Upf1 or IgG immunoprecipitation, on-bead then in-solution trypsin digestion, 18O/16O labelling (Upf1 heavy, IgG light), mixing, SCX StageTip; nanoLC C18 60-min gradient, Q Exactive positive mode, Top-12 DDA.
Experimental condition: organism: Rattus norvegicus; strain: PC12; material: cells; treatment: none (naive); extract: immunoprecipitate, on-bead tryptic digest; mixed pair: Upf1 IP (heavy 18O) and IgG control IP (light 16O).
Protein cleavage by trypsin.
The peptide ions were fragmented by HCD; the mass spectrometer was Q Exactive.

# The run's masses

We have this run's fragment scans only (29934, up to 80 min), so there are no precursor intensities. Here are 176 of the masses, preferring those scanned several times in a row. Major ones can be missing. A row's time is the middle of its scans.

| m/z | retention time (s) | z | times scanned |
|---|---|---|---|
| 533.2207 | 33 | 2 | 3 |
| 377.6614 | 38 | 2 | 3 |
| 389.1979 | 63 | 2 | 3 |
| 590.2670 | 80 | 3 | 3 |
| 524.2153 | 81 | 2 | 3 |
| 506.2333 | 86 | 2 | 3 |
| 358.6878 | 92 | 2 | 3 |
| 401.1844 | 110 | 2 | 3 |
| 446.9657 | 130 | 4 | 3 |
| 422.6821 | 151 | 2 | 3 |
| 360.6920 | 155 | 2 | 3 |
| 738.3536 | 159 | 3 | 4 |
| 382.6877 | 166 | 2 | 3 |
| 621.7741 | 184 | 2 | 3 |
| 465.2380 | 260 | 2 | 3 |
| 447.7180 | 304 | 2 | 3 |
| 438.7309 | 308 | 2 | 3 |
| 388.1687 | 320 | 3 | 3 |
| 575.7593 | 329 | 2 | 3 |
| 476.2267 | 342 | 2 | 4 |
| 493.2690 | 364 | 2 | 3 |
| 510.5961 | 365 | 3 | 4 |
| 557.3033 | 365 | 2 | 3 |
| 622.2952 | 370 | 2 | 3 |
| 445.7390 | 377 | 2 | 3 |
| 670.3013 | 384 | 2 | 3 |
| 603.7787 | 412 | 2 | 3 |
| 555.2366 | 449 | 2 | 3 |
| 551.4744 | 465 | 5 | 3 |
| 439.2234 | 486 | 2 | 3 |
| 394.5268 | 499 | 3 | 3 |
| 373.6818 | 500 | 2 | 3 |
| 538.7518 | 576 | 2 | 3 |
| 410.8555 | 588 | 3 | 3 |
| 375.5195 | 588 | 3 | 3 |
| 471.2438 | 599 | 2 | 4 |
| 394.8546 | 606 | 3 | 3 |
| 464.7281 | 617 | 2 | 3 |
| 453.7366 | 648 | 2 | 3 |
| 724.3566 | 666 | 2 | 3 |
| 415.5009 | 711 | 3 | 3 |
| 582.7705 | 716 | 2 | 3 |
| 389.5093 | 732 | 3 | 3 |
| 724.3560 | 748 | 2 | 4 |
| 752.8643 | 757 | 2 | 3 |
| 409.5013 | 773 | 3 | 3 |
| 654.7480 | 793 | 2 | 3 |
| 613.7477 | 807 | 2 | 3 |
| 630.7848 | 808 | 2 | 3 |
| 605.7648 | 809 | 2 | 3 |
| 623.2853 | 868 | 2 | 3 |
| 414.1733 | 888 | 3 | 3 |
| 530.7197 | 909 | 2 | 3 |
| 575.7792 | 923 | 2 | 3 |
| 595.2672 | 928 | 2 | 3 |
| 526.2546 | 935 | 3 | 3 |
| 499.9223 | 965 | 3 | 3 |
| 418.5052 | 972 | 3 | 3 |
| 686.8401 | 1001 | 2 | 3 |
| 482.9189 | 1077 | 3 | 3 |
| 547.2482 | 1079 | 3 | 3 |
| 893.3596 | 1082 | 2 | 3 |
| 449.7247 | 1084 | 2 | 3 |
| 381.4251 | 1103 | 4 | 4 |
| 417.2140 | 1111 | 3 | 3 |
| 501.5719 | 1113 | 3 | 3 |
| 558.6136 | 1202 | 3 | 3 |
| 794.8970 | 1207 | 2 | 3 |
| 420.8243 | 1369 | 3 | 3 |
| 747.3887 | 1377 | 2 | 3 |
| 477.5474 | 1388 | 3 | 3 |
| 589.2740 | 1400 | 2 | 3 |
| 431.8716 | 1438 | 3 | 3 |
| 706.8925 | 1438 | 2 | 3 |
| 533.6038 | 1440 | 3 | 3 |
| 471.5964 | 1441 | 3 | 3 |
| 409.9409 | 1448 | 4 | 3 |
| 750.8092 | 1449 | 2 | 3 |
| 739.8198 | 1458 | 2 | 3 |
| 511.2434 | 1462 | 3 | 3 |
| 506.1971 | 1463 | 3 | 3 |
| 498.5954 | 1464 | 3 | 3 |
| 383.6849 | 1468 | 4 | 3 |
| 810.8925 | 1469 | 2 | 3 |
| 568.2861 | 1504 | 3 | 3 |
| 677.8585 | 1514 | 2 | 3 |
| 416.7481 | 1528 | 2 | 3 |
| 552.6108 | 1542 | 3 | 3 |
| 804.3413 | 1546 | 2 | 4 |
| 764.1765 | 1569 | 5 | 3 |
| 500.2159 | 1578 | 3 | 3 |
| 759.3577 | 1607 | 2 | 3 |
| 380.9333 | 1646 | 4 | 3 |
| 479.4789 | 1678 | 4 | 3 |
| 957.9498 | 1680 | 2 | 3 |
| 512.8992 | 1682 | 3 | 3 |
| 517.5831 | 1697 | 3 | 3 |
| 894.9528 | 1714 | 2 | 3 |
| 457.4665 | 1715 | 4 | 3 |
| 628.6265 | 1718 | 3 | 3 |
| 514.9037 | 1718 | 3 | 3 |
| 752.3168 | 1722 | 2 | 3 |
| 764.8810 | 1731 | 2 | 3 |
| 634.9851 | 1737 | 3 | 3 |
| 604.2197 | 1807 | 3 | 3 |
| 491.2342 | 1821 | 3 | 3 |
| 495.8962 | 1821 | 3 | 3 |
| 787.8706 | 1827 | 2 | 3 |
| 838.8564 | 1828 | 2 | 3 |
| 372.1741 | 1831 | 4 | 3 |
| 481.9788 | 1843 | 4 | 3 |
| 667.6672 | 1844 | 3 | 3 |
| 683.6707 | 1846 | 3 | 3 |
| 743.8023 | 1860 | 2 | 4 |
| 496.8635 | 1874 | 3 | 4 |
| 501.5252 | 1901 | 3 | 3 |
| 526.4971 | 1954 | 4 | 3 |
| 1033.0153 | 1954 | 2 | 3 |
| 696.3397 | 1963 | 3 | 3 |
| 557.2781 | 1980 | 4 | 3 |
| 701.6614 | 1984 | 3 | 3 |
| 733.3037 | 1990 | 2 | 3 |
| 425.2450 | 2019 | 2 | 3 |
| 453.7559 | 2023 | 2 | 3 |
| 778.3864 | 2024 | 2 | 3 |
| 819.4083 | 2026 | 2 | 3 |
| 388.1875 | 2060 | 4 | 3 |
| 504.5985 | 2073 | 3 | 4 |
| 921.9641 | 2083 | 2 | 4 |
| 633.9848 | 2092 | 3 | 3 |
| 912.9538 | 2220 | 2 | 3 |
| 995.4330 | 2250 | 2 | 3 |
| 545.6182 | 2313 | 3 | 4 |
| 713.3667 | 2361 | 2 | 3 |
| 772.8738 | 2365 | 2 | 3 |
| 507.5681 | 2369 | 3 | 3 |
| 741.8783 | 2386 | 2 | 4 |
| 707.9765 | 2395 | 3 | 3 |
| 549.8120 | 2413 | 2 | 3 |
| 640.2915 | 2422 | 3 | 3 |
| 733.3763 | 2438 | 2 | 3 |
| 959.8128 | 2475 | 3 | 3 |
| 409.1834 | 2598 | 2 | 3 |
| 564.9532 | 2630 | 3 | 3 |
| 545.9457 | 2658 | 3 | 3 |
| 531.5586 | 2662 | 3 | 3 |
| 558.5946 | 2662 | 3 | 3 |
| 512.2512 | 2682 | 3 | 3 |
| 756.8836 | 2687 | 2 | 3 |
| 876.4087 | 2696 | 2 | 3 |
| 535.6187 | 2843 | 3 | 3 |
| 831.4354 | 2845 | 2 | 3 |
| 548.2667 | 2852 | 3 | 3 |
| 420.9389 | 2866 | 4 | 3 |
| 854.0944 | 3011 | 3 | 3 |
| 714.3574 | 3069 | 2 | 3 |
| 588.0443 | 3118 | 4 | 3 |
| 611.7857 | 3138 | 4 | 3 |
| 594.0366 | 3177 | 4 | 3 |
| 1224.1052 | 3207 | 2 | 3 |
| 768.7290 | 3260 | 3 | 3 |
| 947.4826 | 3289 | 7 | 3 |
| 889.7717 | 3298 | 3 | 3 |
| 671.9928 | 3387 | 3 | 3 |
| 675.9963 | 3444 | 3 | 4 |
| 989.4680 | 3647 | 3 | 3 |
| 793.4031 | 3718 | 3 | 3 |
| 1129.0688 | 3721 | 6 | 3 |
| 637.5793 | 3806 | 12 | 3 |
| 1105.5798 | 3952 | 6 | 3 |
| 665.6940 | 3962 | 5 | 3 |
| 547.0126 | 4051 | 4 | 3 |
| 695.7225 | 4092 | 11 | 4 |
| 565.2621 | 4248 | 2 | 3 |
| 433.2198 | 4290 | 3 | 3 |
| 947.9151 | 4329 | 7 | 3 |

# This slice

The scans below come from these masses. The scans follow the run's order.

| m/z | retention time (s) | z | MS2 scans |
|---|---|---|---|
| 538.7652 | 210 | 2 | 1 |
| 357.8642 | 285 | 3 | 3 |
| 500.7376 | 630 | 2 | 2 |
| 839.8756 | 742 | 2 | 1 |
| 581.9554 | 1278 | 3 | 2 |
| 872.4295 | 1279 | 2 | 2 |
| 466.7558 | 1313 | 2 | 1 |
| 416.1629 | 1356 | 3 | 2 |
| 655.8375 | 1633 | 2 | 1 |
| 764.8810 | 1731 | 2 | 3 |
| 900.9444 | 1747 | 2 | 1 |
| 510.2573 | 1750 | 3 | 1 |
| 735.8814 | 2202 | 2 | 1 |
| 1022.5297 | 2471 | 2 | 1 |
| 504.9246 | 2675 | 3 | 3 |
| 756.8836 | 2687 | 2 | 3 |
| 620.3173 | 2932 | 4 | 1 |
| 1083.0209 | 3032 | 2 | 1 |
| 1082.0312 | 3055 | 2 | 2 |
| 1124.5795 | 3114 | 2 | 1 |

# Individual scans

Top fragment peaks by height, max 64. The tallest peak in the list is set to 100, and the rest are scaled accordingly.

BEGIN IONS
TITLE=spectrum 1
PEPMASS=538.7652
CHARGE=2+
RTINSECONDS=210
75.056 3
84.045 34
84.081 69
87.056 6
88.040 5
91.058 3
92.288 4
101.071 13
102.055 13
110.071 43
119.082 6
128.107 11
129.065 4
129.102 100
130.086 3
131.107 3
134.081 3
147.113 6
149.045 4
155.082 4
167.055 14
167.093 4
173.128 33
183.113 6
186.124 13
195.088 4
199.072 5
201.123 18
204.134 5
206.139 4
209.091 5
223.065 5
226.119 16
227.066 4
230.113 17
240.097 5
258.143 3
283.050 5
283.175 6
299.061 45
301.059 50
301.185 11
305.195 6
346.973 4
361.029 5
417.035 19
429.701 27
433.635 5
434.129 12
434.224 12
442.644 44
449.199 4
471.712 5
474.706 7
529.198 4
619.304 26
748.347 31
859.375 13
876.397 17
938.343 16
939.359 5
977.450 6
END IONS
Ion assignments: y1-H2O (129.102), K-NH3 immonium (84.081), E-H2O immonium (84.045), a2 (173.128), y7 (748.347), y8-H2O(2+) (429.701), y6 (619.304), b2 (201.123), y8 (876.397), y8-NH3 (859.375), Q immonium (101.071), E immonium (102.055), y4 (434.224), a3 (301.185), b2-H2O (183.113), y9 (977.450), y1 (147.113), y2-H2O (258.143), y1-NH3 (130.086)
Call: VTQEGQTGEK, probability 0.99

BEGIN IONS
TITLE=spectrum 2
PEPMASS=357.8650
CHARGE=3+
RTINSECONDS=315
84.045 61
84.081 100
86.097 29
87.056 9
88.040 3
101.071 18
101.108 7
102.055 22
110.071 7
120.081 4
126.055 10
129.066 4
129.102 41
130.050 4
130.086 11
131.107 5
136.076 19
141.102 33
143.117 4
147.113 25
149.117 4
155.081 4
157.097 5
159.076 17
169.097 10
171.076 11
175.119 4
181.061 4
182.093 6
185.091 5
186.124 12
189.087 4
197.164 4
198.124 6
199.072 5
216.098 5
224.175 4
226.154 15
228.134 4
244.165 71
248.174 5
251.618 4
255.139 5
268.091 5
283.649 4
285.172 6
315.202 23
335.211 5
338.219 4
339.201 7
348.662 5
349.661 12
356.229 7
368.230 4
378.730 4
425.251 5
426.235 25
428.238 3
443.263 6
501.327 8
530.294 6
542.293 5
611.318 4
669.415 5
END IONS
Ion assignments: K-NH3 immonium (84.081), y2 (244.165), E-H2O immonium (84.045), y1-H2O (129.102), b3-H2O(2+) (141.102), L/I immonium (86.097), y1 (147.113), y4-NH3 (426.235), y3 (315.202), E immonium (102.055), Q immonium (101.071), y2-H2O (226.154), b2 (186.124), y1-NH3 (130.086), b2-NH3 (169.097), N immonium (87.056), a1 (101.108), y5 (530.294), y4 (443.263), b5 (542.293), y4-H2O (425.251), b6-H2O (611.318)
Call: KGIENSQAPK, probability 0.99

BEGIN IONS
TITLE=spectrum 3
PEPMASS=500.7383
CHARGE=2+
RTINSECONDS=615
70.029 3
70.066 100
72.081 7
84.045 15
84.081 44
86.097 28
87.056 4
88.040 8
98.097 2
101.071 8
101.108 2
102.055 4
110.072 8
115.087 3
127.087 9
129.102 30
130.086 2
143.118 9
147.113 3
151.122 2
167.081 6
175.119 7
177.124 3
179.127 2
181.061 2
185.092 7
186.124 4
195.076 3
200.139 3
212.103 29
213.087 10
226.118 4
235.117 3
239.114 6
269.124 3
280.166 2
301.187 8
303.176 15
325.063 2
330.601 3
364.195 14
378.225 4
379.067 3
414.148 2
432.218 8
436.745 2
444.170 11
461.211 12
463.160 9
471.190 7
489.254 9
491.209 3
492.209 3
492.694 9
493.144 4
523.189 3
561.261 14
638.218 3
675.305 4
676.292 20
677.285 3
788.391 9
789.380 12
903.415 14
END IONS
Ion assignments: P immonium (70.066), b2 (212.103), L/I immonium (86.097), y5 (676.292), E-H2O immonium (84.045), y2 (303.176), y7 (903.415), y4 (561.261), y6 (789.380), y3 (432.218), Q immonium (101.071), y1 (175.119), E immonium (102.055), N immonium (87.056), b2-NH3 (195.076)
Call: PNLN(+0.98)EEQR, probability 0.85; alternatively PN(+0.98)LNEEQR, probability 0.15
The doubt is over which residue is modified.

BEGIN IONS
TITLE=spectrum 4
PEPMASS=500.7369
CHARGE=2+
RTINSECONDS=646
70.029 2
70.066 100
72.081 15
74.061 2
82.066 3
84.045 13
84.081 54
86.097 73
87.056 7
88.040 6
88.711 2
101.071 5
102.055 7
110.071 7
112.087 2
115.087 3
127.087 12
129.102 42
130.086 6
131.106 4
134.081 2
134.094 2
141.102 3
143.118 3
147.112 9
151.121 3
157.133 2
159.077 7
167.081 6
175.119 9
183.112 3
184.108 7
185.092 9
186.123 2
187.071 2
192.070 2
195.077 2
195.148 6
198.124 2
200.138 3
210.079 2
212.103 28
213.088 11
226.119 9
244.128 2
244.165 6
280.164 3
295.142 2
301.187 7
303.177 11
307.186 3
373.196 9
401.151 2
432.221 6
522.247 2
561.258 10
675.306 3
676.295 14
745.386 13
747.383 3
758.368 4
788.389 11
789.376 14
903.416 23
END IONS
The same precursor as scan 3. Shared peaks include that scan's b2, y1, y2, y3, y4, y5, y6 and y7.
Ion assignments: P immonium (70.066), L/I immonium (86.097), b2 (212.103), y7 (903.416), y5 (676.295), y6 (789.376), E-H2O immonium (84.045), y2 (303.177), y4 (561.258), y1 (175.119), a2 (184.108), N immonium (87.056), E immonium (102.055), y3 (432.221), Q immonium (101.071), b2-NH3 (195.077), R-NH3 immonium (112.087)
Call: PNLN(+0.98)EEQR, probability 0.95

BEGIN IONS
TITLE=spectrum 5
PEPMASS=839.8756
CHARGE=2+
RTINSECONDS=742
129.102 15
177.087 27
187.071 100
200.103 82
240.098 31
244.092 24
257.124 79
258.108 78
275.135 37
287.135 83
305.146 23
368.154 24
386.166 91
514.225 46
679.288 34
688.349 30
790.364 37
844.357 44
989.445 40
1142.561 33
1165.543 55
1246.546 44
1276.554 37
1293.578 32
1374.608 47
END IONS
Ion assignments: b2 (187.071), b4 (386.166), y3-H2O (287.135), internal AQ (200.103), internal QQ (257.124), b3 (258.108), b12 (1374.608), b5 (514.225), b11 (1246.546), y11-NH3 (1276.554), y7 (790.364), b12-NH3(2+) (679.288), y11 (1293.578), b3-H2O (240.098), y2 (177.087), internal DQ (244.092), b4-H2O (368.154), y3 (305.146)
Call: ADAQQNNFNKDQQSA, probability 0.99

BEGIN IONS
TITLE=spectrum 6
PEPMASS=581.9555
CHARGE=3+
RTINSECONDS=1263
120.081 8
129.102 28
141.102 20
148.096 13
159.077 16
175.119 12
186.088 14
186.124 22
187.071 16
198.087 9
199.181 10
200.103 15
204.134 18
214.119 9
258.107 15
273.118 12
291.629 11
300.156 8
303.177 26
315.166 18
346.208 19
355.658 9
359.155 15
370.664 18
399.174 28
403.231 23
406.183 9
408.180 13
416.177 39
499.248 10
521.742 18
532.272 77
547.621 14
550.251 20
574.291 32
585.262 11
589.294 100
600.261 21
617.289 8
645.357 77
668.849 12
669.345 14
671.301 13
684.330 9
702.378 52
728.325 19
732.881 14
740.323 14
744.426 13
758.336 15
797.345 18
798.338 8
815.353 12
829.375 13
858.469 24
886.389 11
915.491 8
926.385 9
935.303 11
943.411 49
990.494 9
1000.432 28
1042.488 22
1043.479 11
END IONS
Ion assignments: y6 (645.357), y5 (532.272), y1-H2O (129.102), b10(2+) (550.251), y3 (346.208), b7-H2O(2+) (370.664), b3 (359.155), b7 (758.336), internal GEA (258.107), b7-H2O (740.323), b6 (671.301), internal LGE (300.156)
Call: KDDPSQSNNLLGEAQK, probability 0.90

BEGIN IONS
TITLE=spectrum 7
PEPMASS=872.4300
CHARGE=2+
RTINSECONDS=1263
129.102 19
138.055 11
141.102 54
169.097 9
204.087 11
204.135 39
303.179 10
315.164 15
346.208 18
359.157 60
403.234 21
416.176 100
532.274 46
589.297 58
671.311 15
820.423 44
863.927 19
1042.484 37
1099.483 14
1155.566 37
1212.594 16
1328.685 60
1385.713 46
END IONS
Same neutral mass as scan 6, at another charge and at about the same time. Shared peaks include scan 6's b3, b6, y3 and y5.
Ion assignments: b3 (359.157), y5 (532.274), y13 (1385.713), precursor-NH3(2+) (863.927), y1-H2O (129.102), y3 (346.208), b11 (1212.594), b6 (671.311), b10 (1099.483)
Call: KDDPSQSNNLLGEAQK, probability 0.90

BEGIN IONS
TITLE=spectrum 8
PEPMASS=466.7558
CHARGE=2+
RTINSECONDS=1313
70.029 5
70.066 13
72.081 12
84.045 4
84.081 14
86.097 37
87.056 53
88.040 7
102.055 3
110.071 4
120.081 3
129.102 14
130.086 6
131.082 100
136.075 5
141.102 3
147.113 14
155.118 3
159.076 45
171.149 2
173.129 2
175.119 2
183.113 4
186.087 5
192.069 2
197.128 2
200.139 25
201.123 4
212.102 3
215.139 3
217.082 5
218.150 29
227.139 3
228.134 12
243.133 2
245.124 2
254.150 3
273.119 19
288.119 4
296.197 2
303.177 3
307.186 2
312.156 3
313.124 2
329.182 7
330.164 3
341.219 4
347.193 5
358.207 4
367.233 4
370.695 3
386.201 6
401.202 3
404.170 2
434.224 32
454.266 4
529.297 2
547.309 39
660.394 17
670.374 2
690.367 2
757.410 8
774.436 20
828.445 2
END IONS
Ion assignments: a2 (131.082), N immonium (87.056), b2 (159.076), y5 (547.309), L/I immonium (86.097), y4 (434.224), y2 (218.150), y2-H2O (200.139), y7 (774.436), b3 (273.119), y6 (660.394), y1 (147.113), K-NH3 immonium (84.081), y1-H2O (129.102), internal NL (228.134), y7-NH3 (757.410), y3-H2O (329.182), y1-NH3 (130.086), b4 (386.201), y3 (347.193), internal AN (186.087), internal SE (217.082), internal NLL (341.219), E-H2O immonium (84.045), internal SEA (288.119), a4 (358.207), y2-NH3 (201.123), internal LSEA (401.202), E immonium (102.055), y3-NH3 (330.164), a3 (245.124), y5-H2O (529.297), y8-NH3 (828.445)
Call: SANLLSEAK, probability 0.99

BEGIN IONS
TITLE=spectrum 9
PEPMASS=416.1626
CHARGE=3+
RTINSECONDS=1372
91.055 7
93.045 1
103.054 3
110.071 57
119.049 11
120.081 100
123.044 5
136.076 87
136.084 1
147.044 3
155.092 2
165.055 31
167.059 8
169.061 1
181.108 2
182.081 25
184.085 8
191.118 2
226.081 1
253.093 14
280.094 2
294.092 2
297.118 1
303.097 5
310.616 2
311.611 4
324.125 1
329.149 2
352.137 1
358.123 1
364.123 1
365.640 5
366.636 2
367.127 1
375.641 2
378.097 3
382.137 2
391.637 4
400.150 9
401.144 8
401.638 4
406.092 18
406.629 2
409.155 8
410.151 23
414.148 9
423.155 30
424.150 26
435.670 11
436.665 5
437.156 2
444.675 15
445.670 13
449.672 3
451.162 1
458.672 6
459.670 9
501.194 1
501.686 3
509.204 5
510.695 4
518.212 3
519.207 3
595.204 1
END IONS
Ion assignments: -
Call: unknown

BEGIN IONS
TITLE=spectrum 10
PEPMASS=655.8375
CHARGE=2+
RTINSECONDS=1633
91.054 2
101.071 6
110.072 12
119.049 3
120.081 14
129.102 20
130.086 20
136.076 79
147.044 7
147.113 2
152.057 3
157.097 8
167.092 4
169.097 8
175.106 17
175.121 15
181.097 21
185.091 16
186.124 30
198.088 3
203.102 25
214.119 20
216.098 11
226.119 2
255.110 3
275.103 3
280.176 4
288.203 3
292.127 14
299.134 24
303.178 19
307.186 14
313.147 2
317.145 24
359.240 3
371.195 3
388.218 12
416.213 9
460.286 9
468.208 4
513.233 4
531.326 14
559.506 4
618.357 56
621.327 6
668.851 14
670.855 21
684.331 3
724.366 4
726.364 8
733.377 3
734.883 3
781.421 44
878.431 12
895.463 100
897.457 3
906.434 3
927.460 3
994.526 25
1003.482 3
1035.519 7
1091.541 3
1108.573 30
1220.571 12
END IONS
Ion assignments: y8 (895.463), Y immonium (136.076), y6 (618.357), y7 (781.421), y10 (1108.573), internal NV-CO (186.124), y9 (994.526), b2 (203.102), b3 (317.145), b3-H2O (299.134), internal NV (214.119), a2 (175.106), b2-H2O (185.091), y1 (175.121), y5 (531.326), a4 (388.218), y8-NH3 (878.431), internal TN (216.098), y4 (460.286), b4 (416.213), b5-NH3 (513.233), y10-NH3 (1091.541), internal TN-H2O (198.088), y3 (359.240), y2 (288.203)
Call: TTNVNYSATALR, probability 0.99

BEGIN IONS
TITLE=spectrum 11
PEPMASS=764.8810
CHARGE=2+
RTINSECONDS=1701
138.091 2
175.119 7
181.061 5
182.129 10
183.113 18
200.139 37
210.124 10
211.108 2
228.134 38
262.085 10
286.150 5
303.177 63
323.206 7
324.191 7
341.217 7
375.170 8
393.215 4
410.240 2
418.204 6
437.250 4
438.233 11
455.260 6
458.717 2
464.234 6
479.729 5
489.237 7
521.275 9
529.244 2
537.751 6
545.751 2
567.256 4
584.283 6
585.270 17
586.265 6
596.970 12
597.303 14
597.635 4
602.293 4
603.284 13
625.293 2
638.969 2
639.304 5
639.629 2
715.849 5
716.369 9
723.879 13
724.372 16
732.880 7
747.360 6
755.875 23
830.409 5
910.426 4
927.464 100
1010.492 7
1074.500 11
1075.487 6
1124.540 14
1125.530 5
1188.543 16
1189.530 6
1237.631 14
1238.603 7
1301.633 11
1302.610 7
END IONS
Ion assignments: y8 (927.464), y2 (303.177), b2 (228.134), a2 (200.139), precursor-H2O(2+) (755.875), b5-NH3 (585.270), y10 (1188.543), y11-CH4SO (1237.631), y10-CH4SO (1124.540), y5 (603.284), b4-NH3 (438.233), y11 (1301.633), y9 (1074.500), internal NM(+15.99) (262.085), b2-H2O (210.124), y6 (716.369), internal LNM(+15.99) (375.170), precursor-CH4SO(2+) (732.880), b3 (341.217), y1 (175.119), b3-NH3 (324.191), b3-H2O (323.206), y4 (489.237), y8(2+) (464.234), y3 (418.204), b5-H2O (584.283), y9(2+) (537.751), b4 (455.260), y7 (830.409), y2-NH3 (286.150), y8-NH3 (910.426), b4-H2O (437.250), b5 (602.293), b2-NH3 (211.108), internal PNLNAD (625.293), y9-NH3(2+) (529.244)
Call: QVLNM(+15.99)PNLNADQR, probability 0.99

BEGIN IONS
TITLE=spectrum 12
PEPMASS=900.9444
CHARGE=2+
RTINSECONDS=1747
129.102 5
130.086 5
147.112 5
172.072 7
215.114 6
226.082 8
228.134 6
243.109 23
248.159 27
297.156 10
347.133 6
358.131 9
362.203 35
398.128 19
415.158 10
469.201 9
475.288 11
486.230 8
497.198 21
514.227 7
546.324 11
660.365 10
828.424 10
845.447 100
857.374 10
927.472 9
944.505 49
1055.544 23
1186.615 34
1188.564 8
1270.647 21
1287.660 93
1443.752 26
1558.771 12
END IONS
Ion assignments: y8 (845.447), y12 (1287.660), y9 (944.505), y3 (362.203), y11 (1186.615), y2 (248.159), y14 (1443.752), b3 (243.109), y10-NH3 (1055.544), y12-NH3 (1270.647), b6-NH3 (497.198), b5-NH3 (398.128), y15 (1558.771), y5 (546.324), y4 (475.288), y6 (660.365), b5 (415.158), b9 (857.374), y8-NH3 (828.424), b4 (358.131), b3-NH3 (226.082), a6 (486.230), b2 (172.072), b6 (514.227), a3 (215.114), internal QV (228.134), y1-H2O (129.102), y1-NH3 (130.086), y1 (147.112)
Call: NGADGVTNQVGQNALNTK, probability 0.99

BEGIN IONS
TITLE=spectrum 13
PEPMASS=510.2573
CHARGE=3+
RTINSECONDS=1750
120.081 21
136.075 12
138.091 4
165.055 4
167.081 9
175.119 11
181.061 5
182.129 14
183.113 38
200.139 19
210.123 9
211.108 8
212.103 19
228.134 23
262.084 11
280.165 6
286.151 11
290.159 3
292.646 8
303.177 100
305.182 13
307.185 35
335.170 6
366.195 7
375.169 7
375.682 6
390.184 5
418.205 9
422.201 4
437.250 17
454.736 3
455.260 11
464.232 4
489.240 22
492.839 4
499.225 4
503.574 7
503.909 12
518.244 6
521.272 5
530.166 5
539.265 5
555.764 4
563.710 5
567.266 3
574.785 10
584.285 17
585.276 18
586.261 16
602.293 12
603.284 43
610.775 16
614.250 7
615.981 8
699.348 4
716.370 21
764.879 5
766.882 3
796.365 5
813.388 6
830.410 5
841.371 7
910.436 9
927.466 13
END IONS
Same neutral mass as scan 11, in a different charge state. Recurring here: scan 11's y2, y3, y4, y5, y6, y7, y8 and y8(2+).
Ion assignments: y2 (303.177), y5 (603.284), b2 (228.134), y4 (489.240), y6 (716.370), internal PN (212.103), a2 (200.139), b5-H2O (584.285), b4-H2O (437.250), y5-NH3 (586.261), y8 (927.466), b5 (602.293), y2-NH3 (286.151), internal NM(+15.99) (262.084), y1 (175.119), b4 (455.260), b2-H2O (210.123), y3 (418.205), y8-NH3 (910.436), b2-NH3 (211.108), internal LNM(+15.99) (375.169), b7 (813.388), b7-NH3 (796.365), y7 (830.410), precursor(2+) (764.879), y8(2+) (464.232), b6 (699.348)
Call: QVLNM(+15.99)PNLNADQR, probability 0.99

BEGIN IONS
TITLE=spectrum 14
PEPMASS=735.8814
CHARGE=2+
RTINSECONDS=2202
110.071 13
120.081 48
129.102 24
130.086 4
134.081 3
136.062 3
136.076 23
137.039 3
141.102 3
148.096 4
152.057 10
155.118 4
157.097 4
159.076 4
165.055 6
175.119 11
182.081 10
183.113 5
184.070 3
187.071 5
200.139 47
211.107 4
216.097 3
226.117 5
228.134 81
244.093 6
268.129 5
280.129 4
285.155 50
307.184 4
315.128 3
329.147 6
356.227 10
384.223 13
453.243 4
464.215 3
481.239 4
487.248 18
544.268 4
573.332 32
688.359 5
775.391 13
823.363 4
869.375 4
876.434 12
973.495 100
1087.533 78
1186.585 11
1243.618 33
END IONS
Ion assignments: y9 (973.495), b2 (228.134), y10 (1087.533), b3 (285.155), a2 (200.139), y12 (1243.618), y5 (573.332), internal GV-CO (129.102), y9(2+) (487.248), y7 (775.391), b4 (384.223), y8 (876.434), y11 (1186.585), y1 (175.119), a4 (356.227), y6 (688.359), internal GE (187.071), b3-NH3 (268.129), y10(2+) (544.268), b5-NH3 (481.239), b2-NH3 (211.107), internal GV (157.097), internal GE-CO (159.076)
Call: NLGVNPTSDGEVIR, probability 0.99

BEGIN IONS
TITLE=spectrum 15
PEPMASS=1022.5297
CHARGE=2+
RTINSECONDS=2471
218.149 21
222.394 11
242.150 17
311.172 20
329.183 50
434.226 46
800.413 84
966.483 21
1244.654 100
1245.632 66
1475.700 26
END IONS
Ion assignments: y12 (1244.654), b7 (800.413), b3 (329.183), y4 (434.226), y2 (218.149), b9-H2O (966.483), b3-H2O (311.172), b2 (242.150)
Call: IQSLKDDPSQSANLLSEAK, probability 0.90

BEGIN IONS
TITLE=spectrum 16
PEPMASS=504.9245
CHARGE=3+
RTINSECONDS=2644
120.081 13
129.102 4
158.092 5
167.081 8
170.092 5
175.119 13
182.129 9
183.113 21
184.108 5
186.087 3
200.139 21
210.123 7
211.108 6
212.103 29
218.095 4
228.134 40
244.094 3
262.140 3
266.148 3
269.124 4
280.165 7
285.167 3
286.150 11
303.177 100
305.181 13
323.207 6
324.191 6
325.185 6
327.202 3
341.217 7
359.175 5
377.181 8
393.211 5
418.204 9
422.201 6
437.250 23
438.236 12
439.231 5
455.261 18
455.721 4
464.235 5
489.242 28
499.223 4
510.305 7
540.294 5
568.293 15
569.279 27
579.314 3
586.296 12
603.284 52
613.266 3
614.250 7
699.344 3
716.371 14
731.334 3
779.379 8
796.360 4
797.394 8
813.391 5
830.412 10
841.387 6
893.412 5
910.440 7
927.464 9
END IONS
Compared with scan 11, the neutral mass is about 16.00 Da lighter. Recurring here: that scan's y2, y3, y4, y5, y6, y7, y8 and y8(2+). Moved by the same mass: that scan's b5 to 586.296.
Ion assignments: y2 (303.177), y5 (603.284), b2 (228.134), internal PN (212.103), y4 (489.242), b5-NH3 (569.279), b4-H2O (437.250), a2 (200.139), b4 (455.261), b5-H2O (568.293), y6 (716.371), y1 (175.119), b4-NH3 (438.236), b5 (586.296), y2-NH3 (286.150), y7 (830.412), y8 (927.464), y3 (418.204), b7 (797.394), b7-H2O (779.379), y8-NH3 (910.440), b2-H2O (210.123), b3 (341.217), b3-NH3 (324.191), b3-H2O (323.207), internal PNL (325.185), b2-NH3 (211.108), y7-NH3 (813.391), internal PN-CO (184.108), internal PNLN (439.231), y1-NH3 (158.092), y8(2+) (464.235), internal LNM (359.175), y8-NH3(2+) (455.721), internal VLN (327.202), internal NA (186.087), y2-H2O (285.167), y6-NH3 (699.344), internal DQ (244.094)
Call: QVLNMPNLNADQR, probability 0.99

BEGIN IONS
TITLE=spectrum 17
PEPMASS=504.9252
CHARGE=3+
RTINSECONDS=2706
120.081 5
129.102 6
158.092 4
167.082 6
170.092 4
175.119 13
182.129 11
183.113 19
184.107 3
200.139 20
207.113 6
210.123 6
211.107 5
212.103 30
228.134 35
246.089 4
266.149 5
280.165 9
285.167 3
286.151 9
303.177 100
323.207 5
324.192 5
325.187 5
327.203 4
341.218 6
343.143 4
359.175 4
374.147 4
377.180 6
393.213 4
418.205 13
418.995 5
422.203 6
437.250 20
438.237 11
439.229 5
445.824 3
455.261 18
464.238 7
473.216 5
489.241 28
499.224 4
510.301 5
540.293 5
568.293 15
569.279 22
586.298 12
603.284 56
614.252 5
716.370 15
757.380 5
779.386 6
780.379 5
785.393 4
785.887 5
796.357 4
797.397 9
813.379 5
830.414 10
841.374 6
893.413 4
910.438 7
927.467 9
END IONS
Same precursor as scan 16. Shared peaks include scan 16's y2, y3, y4, y5, y6, y7, y8 and y8(2+).
Ion assignments: y2 (303.177), y5 (603.284), b2 (228.134), internal PN (212.103), y4 (489.241), b5-NH3 (569.279), a2 (200.139), b4-H2O (437.250), b4 (455.261), y6 (716.370), b5-H2O (568.293), y1 (175.119), y3 (418.205), b5 (586.298), b4-NH3 (438.237), y7 (830.414), y2-NH3 (286.151), b7 (797.397), y8 (927.467), y8(2+) (464.238), y8-NH3 (910.438), b3 (341.218), b7-H2O (779.386), b2-H2O (210.123), b2-NH3 (211.107), b3-H2O (323.207), y7-NH3 (813.379), internal PNL (325.187), b3-NH3 (324.192), internal PNLN (439.229), y1-NH3 (158.092), internal LNM (359.175), internal NM (246.089), internal NMP (343.143), internal VLN (327.203), y2-H2O (285.167), internal PN-CO (184.107)
Call: QVLNMPNLNADQR, probability 0.99

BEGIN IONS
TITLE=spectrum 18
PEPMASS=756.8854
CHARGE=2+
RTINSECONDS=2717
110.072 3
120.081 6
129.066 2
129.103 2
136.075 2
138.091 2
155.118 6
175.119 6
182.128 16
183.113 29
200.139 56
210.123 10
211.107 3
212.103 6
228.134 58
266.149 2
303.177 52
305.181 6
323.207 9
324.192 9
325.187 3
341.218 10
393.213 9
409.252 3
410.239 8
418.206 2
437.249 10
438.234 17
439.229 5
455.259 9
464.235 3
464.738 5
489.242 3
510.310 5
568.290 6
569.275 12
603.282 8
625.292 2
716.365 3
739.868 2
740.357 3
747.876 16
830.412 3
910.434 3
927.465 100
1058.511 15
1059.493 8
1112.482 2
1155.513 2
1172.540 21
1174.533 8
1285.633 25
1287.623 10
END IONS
The same neutral mass as scan 17, at another charge and at about the same time. The peaks in common include that scan's y2, y3, y4, y5, y6, y7, y8 and y8(2+).
Ion assignments: y8 (927.465), b2 (228.134), a2 (200.139), y2 (303.177), y11 (1285.633), y10 (1172.540), b4-NH3 (438.234), precursor-H2O(2+) (747.876), y9 (1058.511), b5-NH3 (569.275), b2-H2O (210.123), b4-H2O (437.249), b3 (341.218), b4 (455.259), b3-NH3 (324.192), b3-H2O (323.207), y5 (603.282), internal PN (212.103), b5-H2O (568.290), y1 (175.119), internal PNLN (439.229), y4 (489.242), y7 (830.412), y8-NH3 (910.434), b2-NH3 (211.107), y6 (716.365), y8(2+) (464.235), internal PNL (325.187), y10-NH3 (1155.513), y3 (418.206), internal PNLNAD (625.292)
Call: QVLNMPNLNADQR, probability 0.99

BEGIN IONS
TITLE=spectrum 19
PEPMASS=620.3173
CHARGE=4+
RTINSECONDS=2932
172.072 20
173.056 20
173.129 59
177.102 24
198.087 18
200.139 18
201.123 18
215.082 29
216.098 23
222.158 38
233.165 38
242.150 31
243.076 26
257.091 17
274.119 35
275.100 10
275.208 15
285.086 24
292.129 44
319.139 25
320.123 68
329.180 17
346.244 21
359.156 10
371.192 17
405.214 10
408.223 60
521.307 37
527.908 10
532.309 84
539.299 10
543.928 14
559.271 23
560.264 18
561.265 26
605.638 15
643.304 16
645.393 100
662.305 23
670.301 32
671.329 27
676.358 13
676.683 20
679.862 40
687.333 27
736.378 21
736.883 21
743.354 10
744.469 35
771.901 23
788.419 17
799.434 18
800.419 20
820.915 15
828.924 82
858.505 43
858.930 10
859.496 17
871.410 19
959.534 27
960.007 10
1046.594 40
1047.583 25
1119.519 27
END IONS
Ion assignments: y6 (645.393), y5 (532.309), b3 (320.123), a3 (292.129), y8 (858.505), y13(2+) (679.862), y10 (1046.594), y7 (744.469), b10 (1119.519), y9 (959.534), b5 (561.265), y3 (346.244), b2 (173.056), b10(2+) (560.264), internal LGEA (371.192), internal IQS (329.180), b12-H2O(2+) (643.304), y2 (275.208), y16(2+) (858.930), internal KDD (359.156)
Call: N(+0.98)GFIQSLKDDPSQSTNVLGEAKK at M+1, probability 0.85

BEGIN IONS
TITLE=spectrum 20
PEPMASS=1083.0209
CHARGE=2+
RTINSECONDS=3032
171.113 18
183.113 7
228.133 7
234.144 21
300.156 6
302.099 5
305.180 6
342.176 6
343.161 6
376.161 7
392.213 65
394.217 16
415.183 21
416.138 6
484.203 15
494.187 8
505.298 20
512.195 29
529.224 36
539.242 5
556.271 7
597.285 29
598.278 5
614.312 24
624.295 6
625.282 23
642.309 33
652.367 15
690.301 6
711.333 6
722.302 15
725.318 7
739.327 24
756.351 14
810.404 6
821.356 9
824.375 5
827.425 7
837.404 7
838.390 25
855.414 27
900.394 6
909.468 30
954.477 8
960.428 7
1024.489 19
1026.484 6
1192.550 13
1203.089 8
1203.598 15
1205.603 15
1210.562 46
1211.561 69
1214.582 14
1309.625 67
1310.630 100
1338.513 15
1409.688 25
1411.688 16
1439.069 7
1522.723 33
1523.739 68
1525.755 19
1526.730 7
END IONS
Ion assignments: y12 M+1 (1310.630), y11 M+1 (1211.561), y14 M+1 (1523.739), y12 (1309.625), y4 (392.213), y11 (1210.562), b5 (529.224), y14 (1522.723), b6 (642.309), y8 (909.468), b5-NH3 (512.195), b8 (855.414), b8-NH3 (838.390), a6 (614.312), b7-NH3 (739.327), b6-NH3 (625.282), y2 (234.144), b4 (415.183), y5 (505.298), y9 (1024.489), b2 (171.113), y6 (652.367), b7 (756.351), y11-H2O (1192.550), b9 (954.477), b8-H2O (837.404), internal NI (228.133), a8 (827.425), b6-H2O (624.295), internal NIN (342.176), internal GEDN (416.138), y3 (305.180), internal DNI (343.161), b3 (300.156), internal GED (302.099)
Call: LGEDNINVVEGN(+0.98)EQFISASK at M+1, probability 0.90

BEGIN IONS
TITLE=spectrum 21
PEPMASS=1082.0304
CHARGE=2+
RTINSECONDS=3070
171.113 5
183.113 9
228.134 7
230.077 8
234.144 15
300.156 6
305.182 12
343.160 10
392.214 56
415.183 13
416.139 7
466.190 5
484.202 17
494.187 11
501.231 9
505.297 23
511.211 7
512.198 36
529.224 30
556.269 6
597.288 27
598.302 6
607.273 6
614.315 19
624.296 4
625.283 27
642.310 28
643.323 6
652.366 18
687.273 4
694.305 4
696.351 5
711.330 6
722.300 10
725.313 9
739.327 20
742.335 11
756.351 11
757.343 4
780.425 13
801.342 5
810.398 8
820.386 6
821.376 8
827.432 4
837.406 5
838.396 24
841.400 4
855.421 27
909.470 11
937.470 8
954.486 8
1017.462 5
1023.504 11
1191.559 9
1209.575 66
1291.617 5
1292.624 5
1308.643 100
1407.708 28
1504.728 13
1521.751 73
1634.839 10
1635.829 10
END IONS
Ion assignments: y12 (1308.643), y14 (1521.751), y11 (1209.575), y4 (392.214), b5-NH3 (512.198), b5 (529.224), y13 (1407.708), b6 (642.310), b8 (855.421), b6-NH3 (625.283), b8-NH3 (838.396), y5 (505.297), b7-NH3 (739.327), a6 (614.315), y6 (652.366), y2 (234.144), b4 (415.183), y14-NH3 (1504.728), y7 (780.425), y3 (305.182), b7 (756.351), y8 (909.470), y9 (1023.504), internal DNI (343.160), y15 M+1 (1635.829), y15 (1634.839), y11-H2O (1191.559), a5 (501.231), b9 (954.486), internal DN (230.077), b9-NH3 (937.470), internal GEDN (416.139), b5-H2O (511.211), internal NI (228.134), b3 (300.156), y12-NH3 M+1 (1292.624), b8-H2O (837.406), y12-NH3 (1291.617), b2 (171.113), b6-H2O (624.296)
Call: LGEDNINVVEGNEQFISASK, probability 0.99

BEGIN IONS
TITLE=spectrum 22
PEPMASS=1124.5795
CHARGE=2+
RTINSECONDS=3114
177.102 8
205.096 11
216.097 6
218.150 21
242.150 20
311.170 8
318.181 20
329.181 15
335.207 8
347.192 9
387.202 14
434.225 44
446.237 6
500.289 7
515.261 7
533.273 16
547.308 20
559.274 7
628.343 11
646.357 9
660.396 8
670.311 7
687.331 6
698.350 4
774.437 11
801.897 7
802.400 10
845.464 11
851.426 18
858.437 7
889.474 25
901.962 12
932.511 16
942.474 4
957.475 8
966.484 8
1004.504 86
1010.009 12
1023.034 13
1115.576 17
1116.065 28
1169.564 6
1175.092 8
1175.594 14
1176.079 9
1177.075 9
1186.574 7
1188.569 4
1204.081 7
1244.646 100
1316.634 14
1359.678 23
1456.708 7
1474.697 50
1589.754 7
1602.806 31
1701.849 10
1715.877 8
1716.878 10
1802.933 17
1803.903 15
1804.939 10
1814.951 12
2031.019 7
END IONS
Against scan 15, this peptide measures about 204.10 Da heavier. Shared peaks include scan 15's y2, y4 and y12. Moved by the same mass: scan 15's b3 to 533.273 (b5 here), b7 to 1004.504 (b9 here).
Ion assignments: y12 (1244.646), b9 (1004.504), b14 (1474.697), y4 (434.225), y15 (1602.806), precursor-NH3(2+) (1116.065), b8 (889.474), y13 (1359.678), y2 (218.150), b3 (318.181), y5 (547.308), internal IQ (242.150), b16(2+) (851.426), y17 (1802.933), precursor-H2O(2+) (1115.576), y9 (932.511), b5 (533.273), y3-H2O (329.181), b12 (1316.634), y17(2+) (901.962), b17 (1814.951), b7 (774.437), y8 (845.464), b2 (205.096), b6-H2O (628.343), y16 M+1 (1716.878), y15(2+) M+1 (802.400), b16 (1701.849), b6 (646.357), y3 (347.192), y18-NH3(2+) (957.475), y6 (660.396), y16 (1715.877), a2 (177.102), b14-H2O (1456.708), b5-H2O (515.261), y16(2+) (858.437), b19 (2031.019), y15(2+) (801.897), internal QS (216.097), b4 (446.237), b18-H2O(2+) (942.474), b11 (1188.569)
Call: GFIQSLKDDPSQSANLLSEAK, probability 0.99

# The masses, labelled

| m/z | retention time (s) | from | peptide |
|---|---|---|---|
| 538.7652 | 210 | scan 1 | VTQEGQTGEK |
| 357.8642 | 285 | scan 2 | KGIENSQAPK |
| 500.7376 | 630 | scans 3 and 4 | PNLN(+0.98)EEQR |
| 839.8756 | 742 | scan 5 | ADAQQNNFNKDQQSA |
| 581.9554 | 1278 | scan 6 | KDDPSQSNNLLGEAQK |
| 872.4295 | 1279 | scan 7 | KDDPSQSNNLLGEAQK |
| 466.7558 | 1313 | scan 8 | SANLLSEAK |
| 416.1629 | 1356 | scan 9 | no label |
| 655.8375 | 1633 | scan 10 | TTNVNYSATALR |
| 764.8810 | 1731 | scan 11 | QVLNM(+15.99)PNLNADQR |
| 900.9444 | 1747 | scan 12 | NGADGVTNQVGQNALNTK |
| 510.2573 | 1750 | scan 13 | QVLNM(+15.99)PNLNADQR |
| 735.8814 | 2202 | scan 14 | NLGVNPTSDGEVIR |
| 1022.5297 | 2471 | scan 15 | IQSLKDDPSQSANLLSEAK |
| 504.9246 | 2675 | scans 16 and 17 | QVLNMPNLNADQR |
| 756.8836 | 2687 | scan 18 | QVLNMPNLNADQR |
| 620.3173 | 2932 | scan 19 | N(+0.98)GFIQSLKDDPSQSTNVLGEAKK at M+1 |
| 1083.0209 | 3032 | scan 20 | LGEDNINVVEGN(+0.98)EQFISASK at M+1 |
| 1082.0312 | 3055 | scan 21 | LGEDNINVVEGNEQFISASK |
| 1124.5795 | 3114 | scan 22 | GFIQSLKDDPSQSANLLSEAK |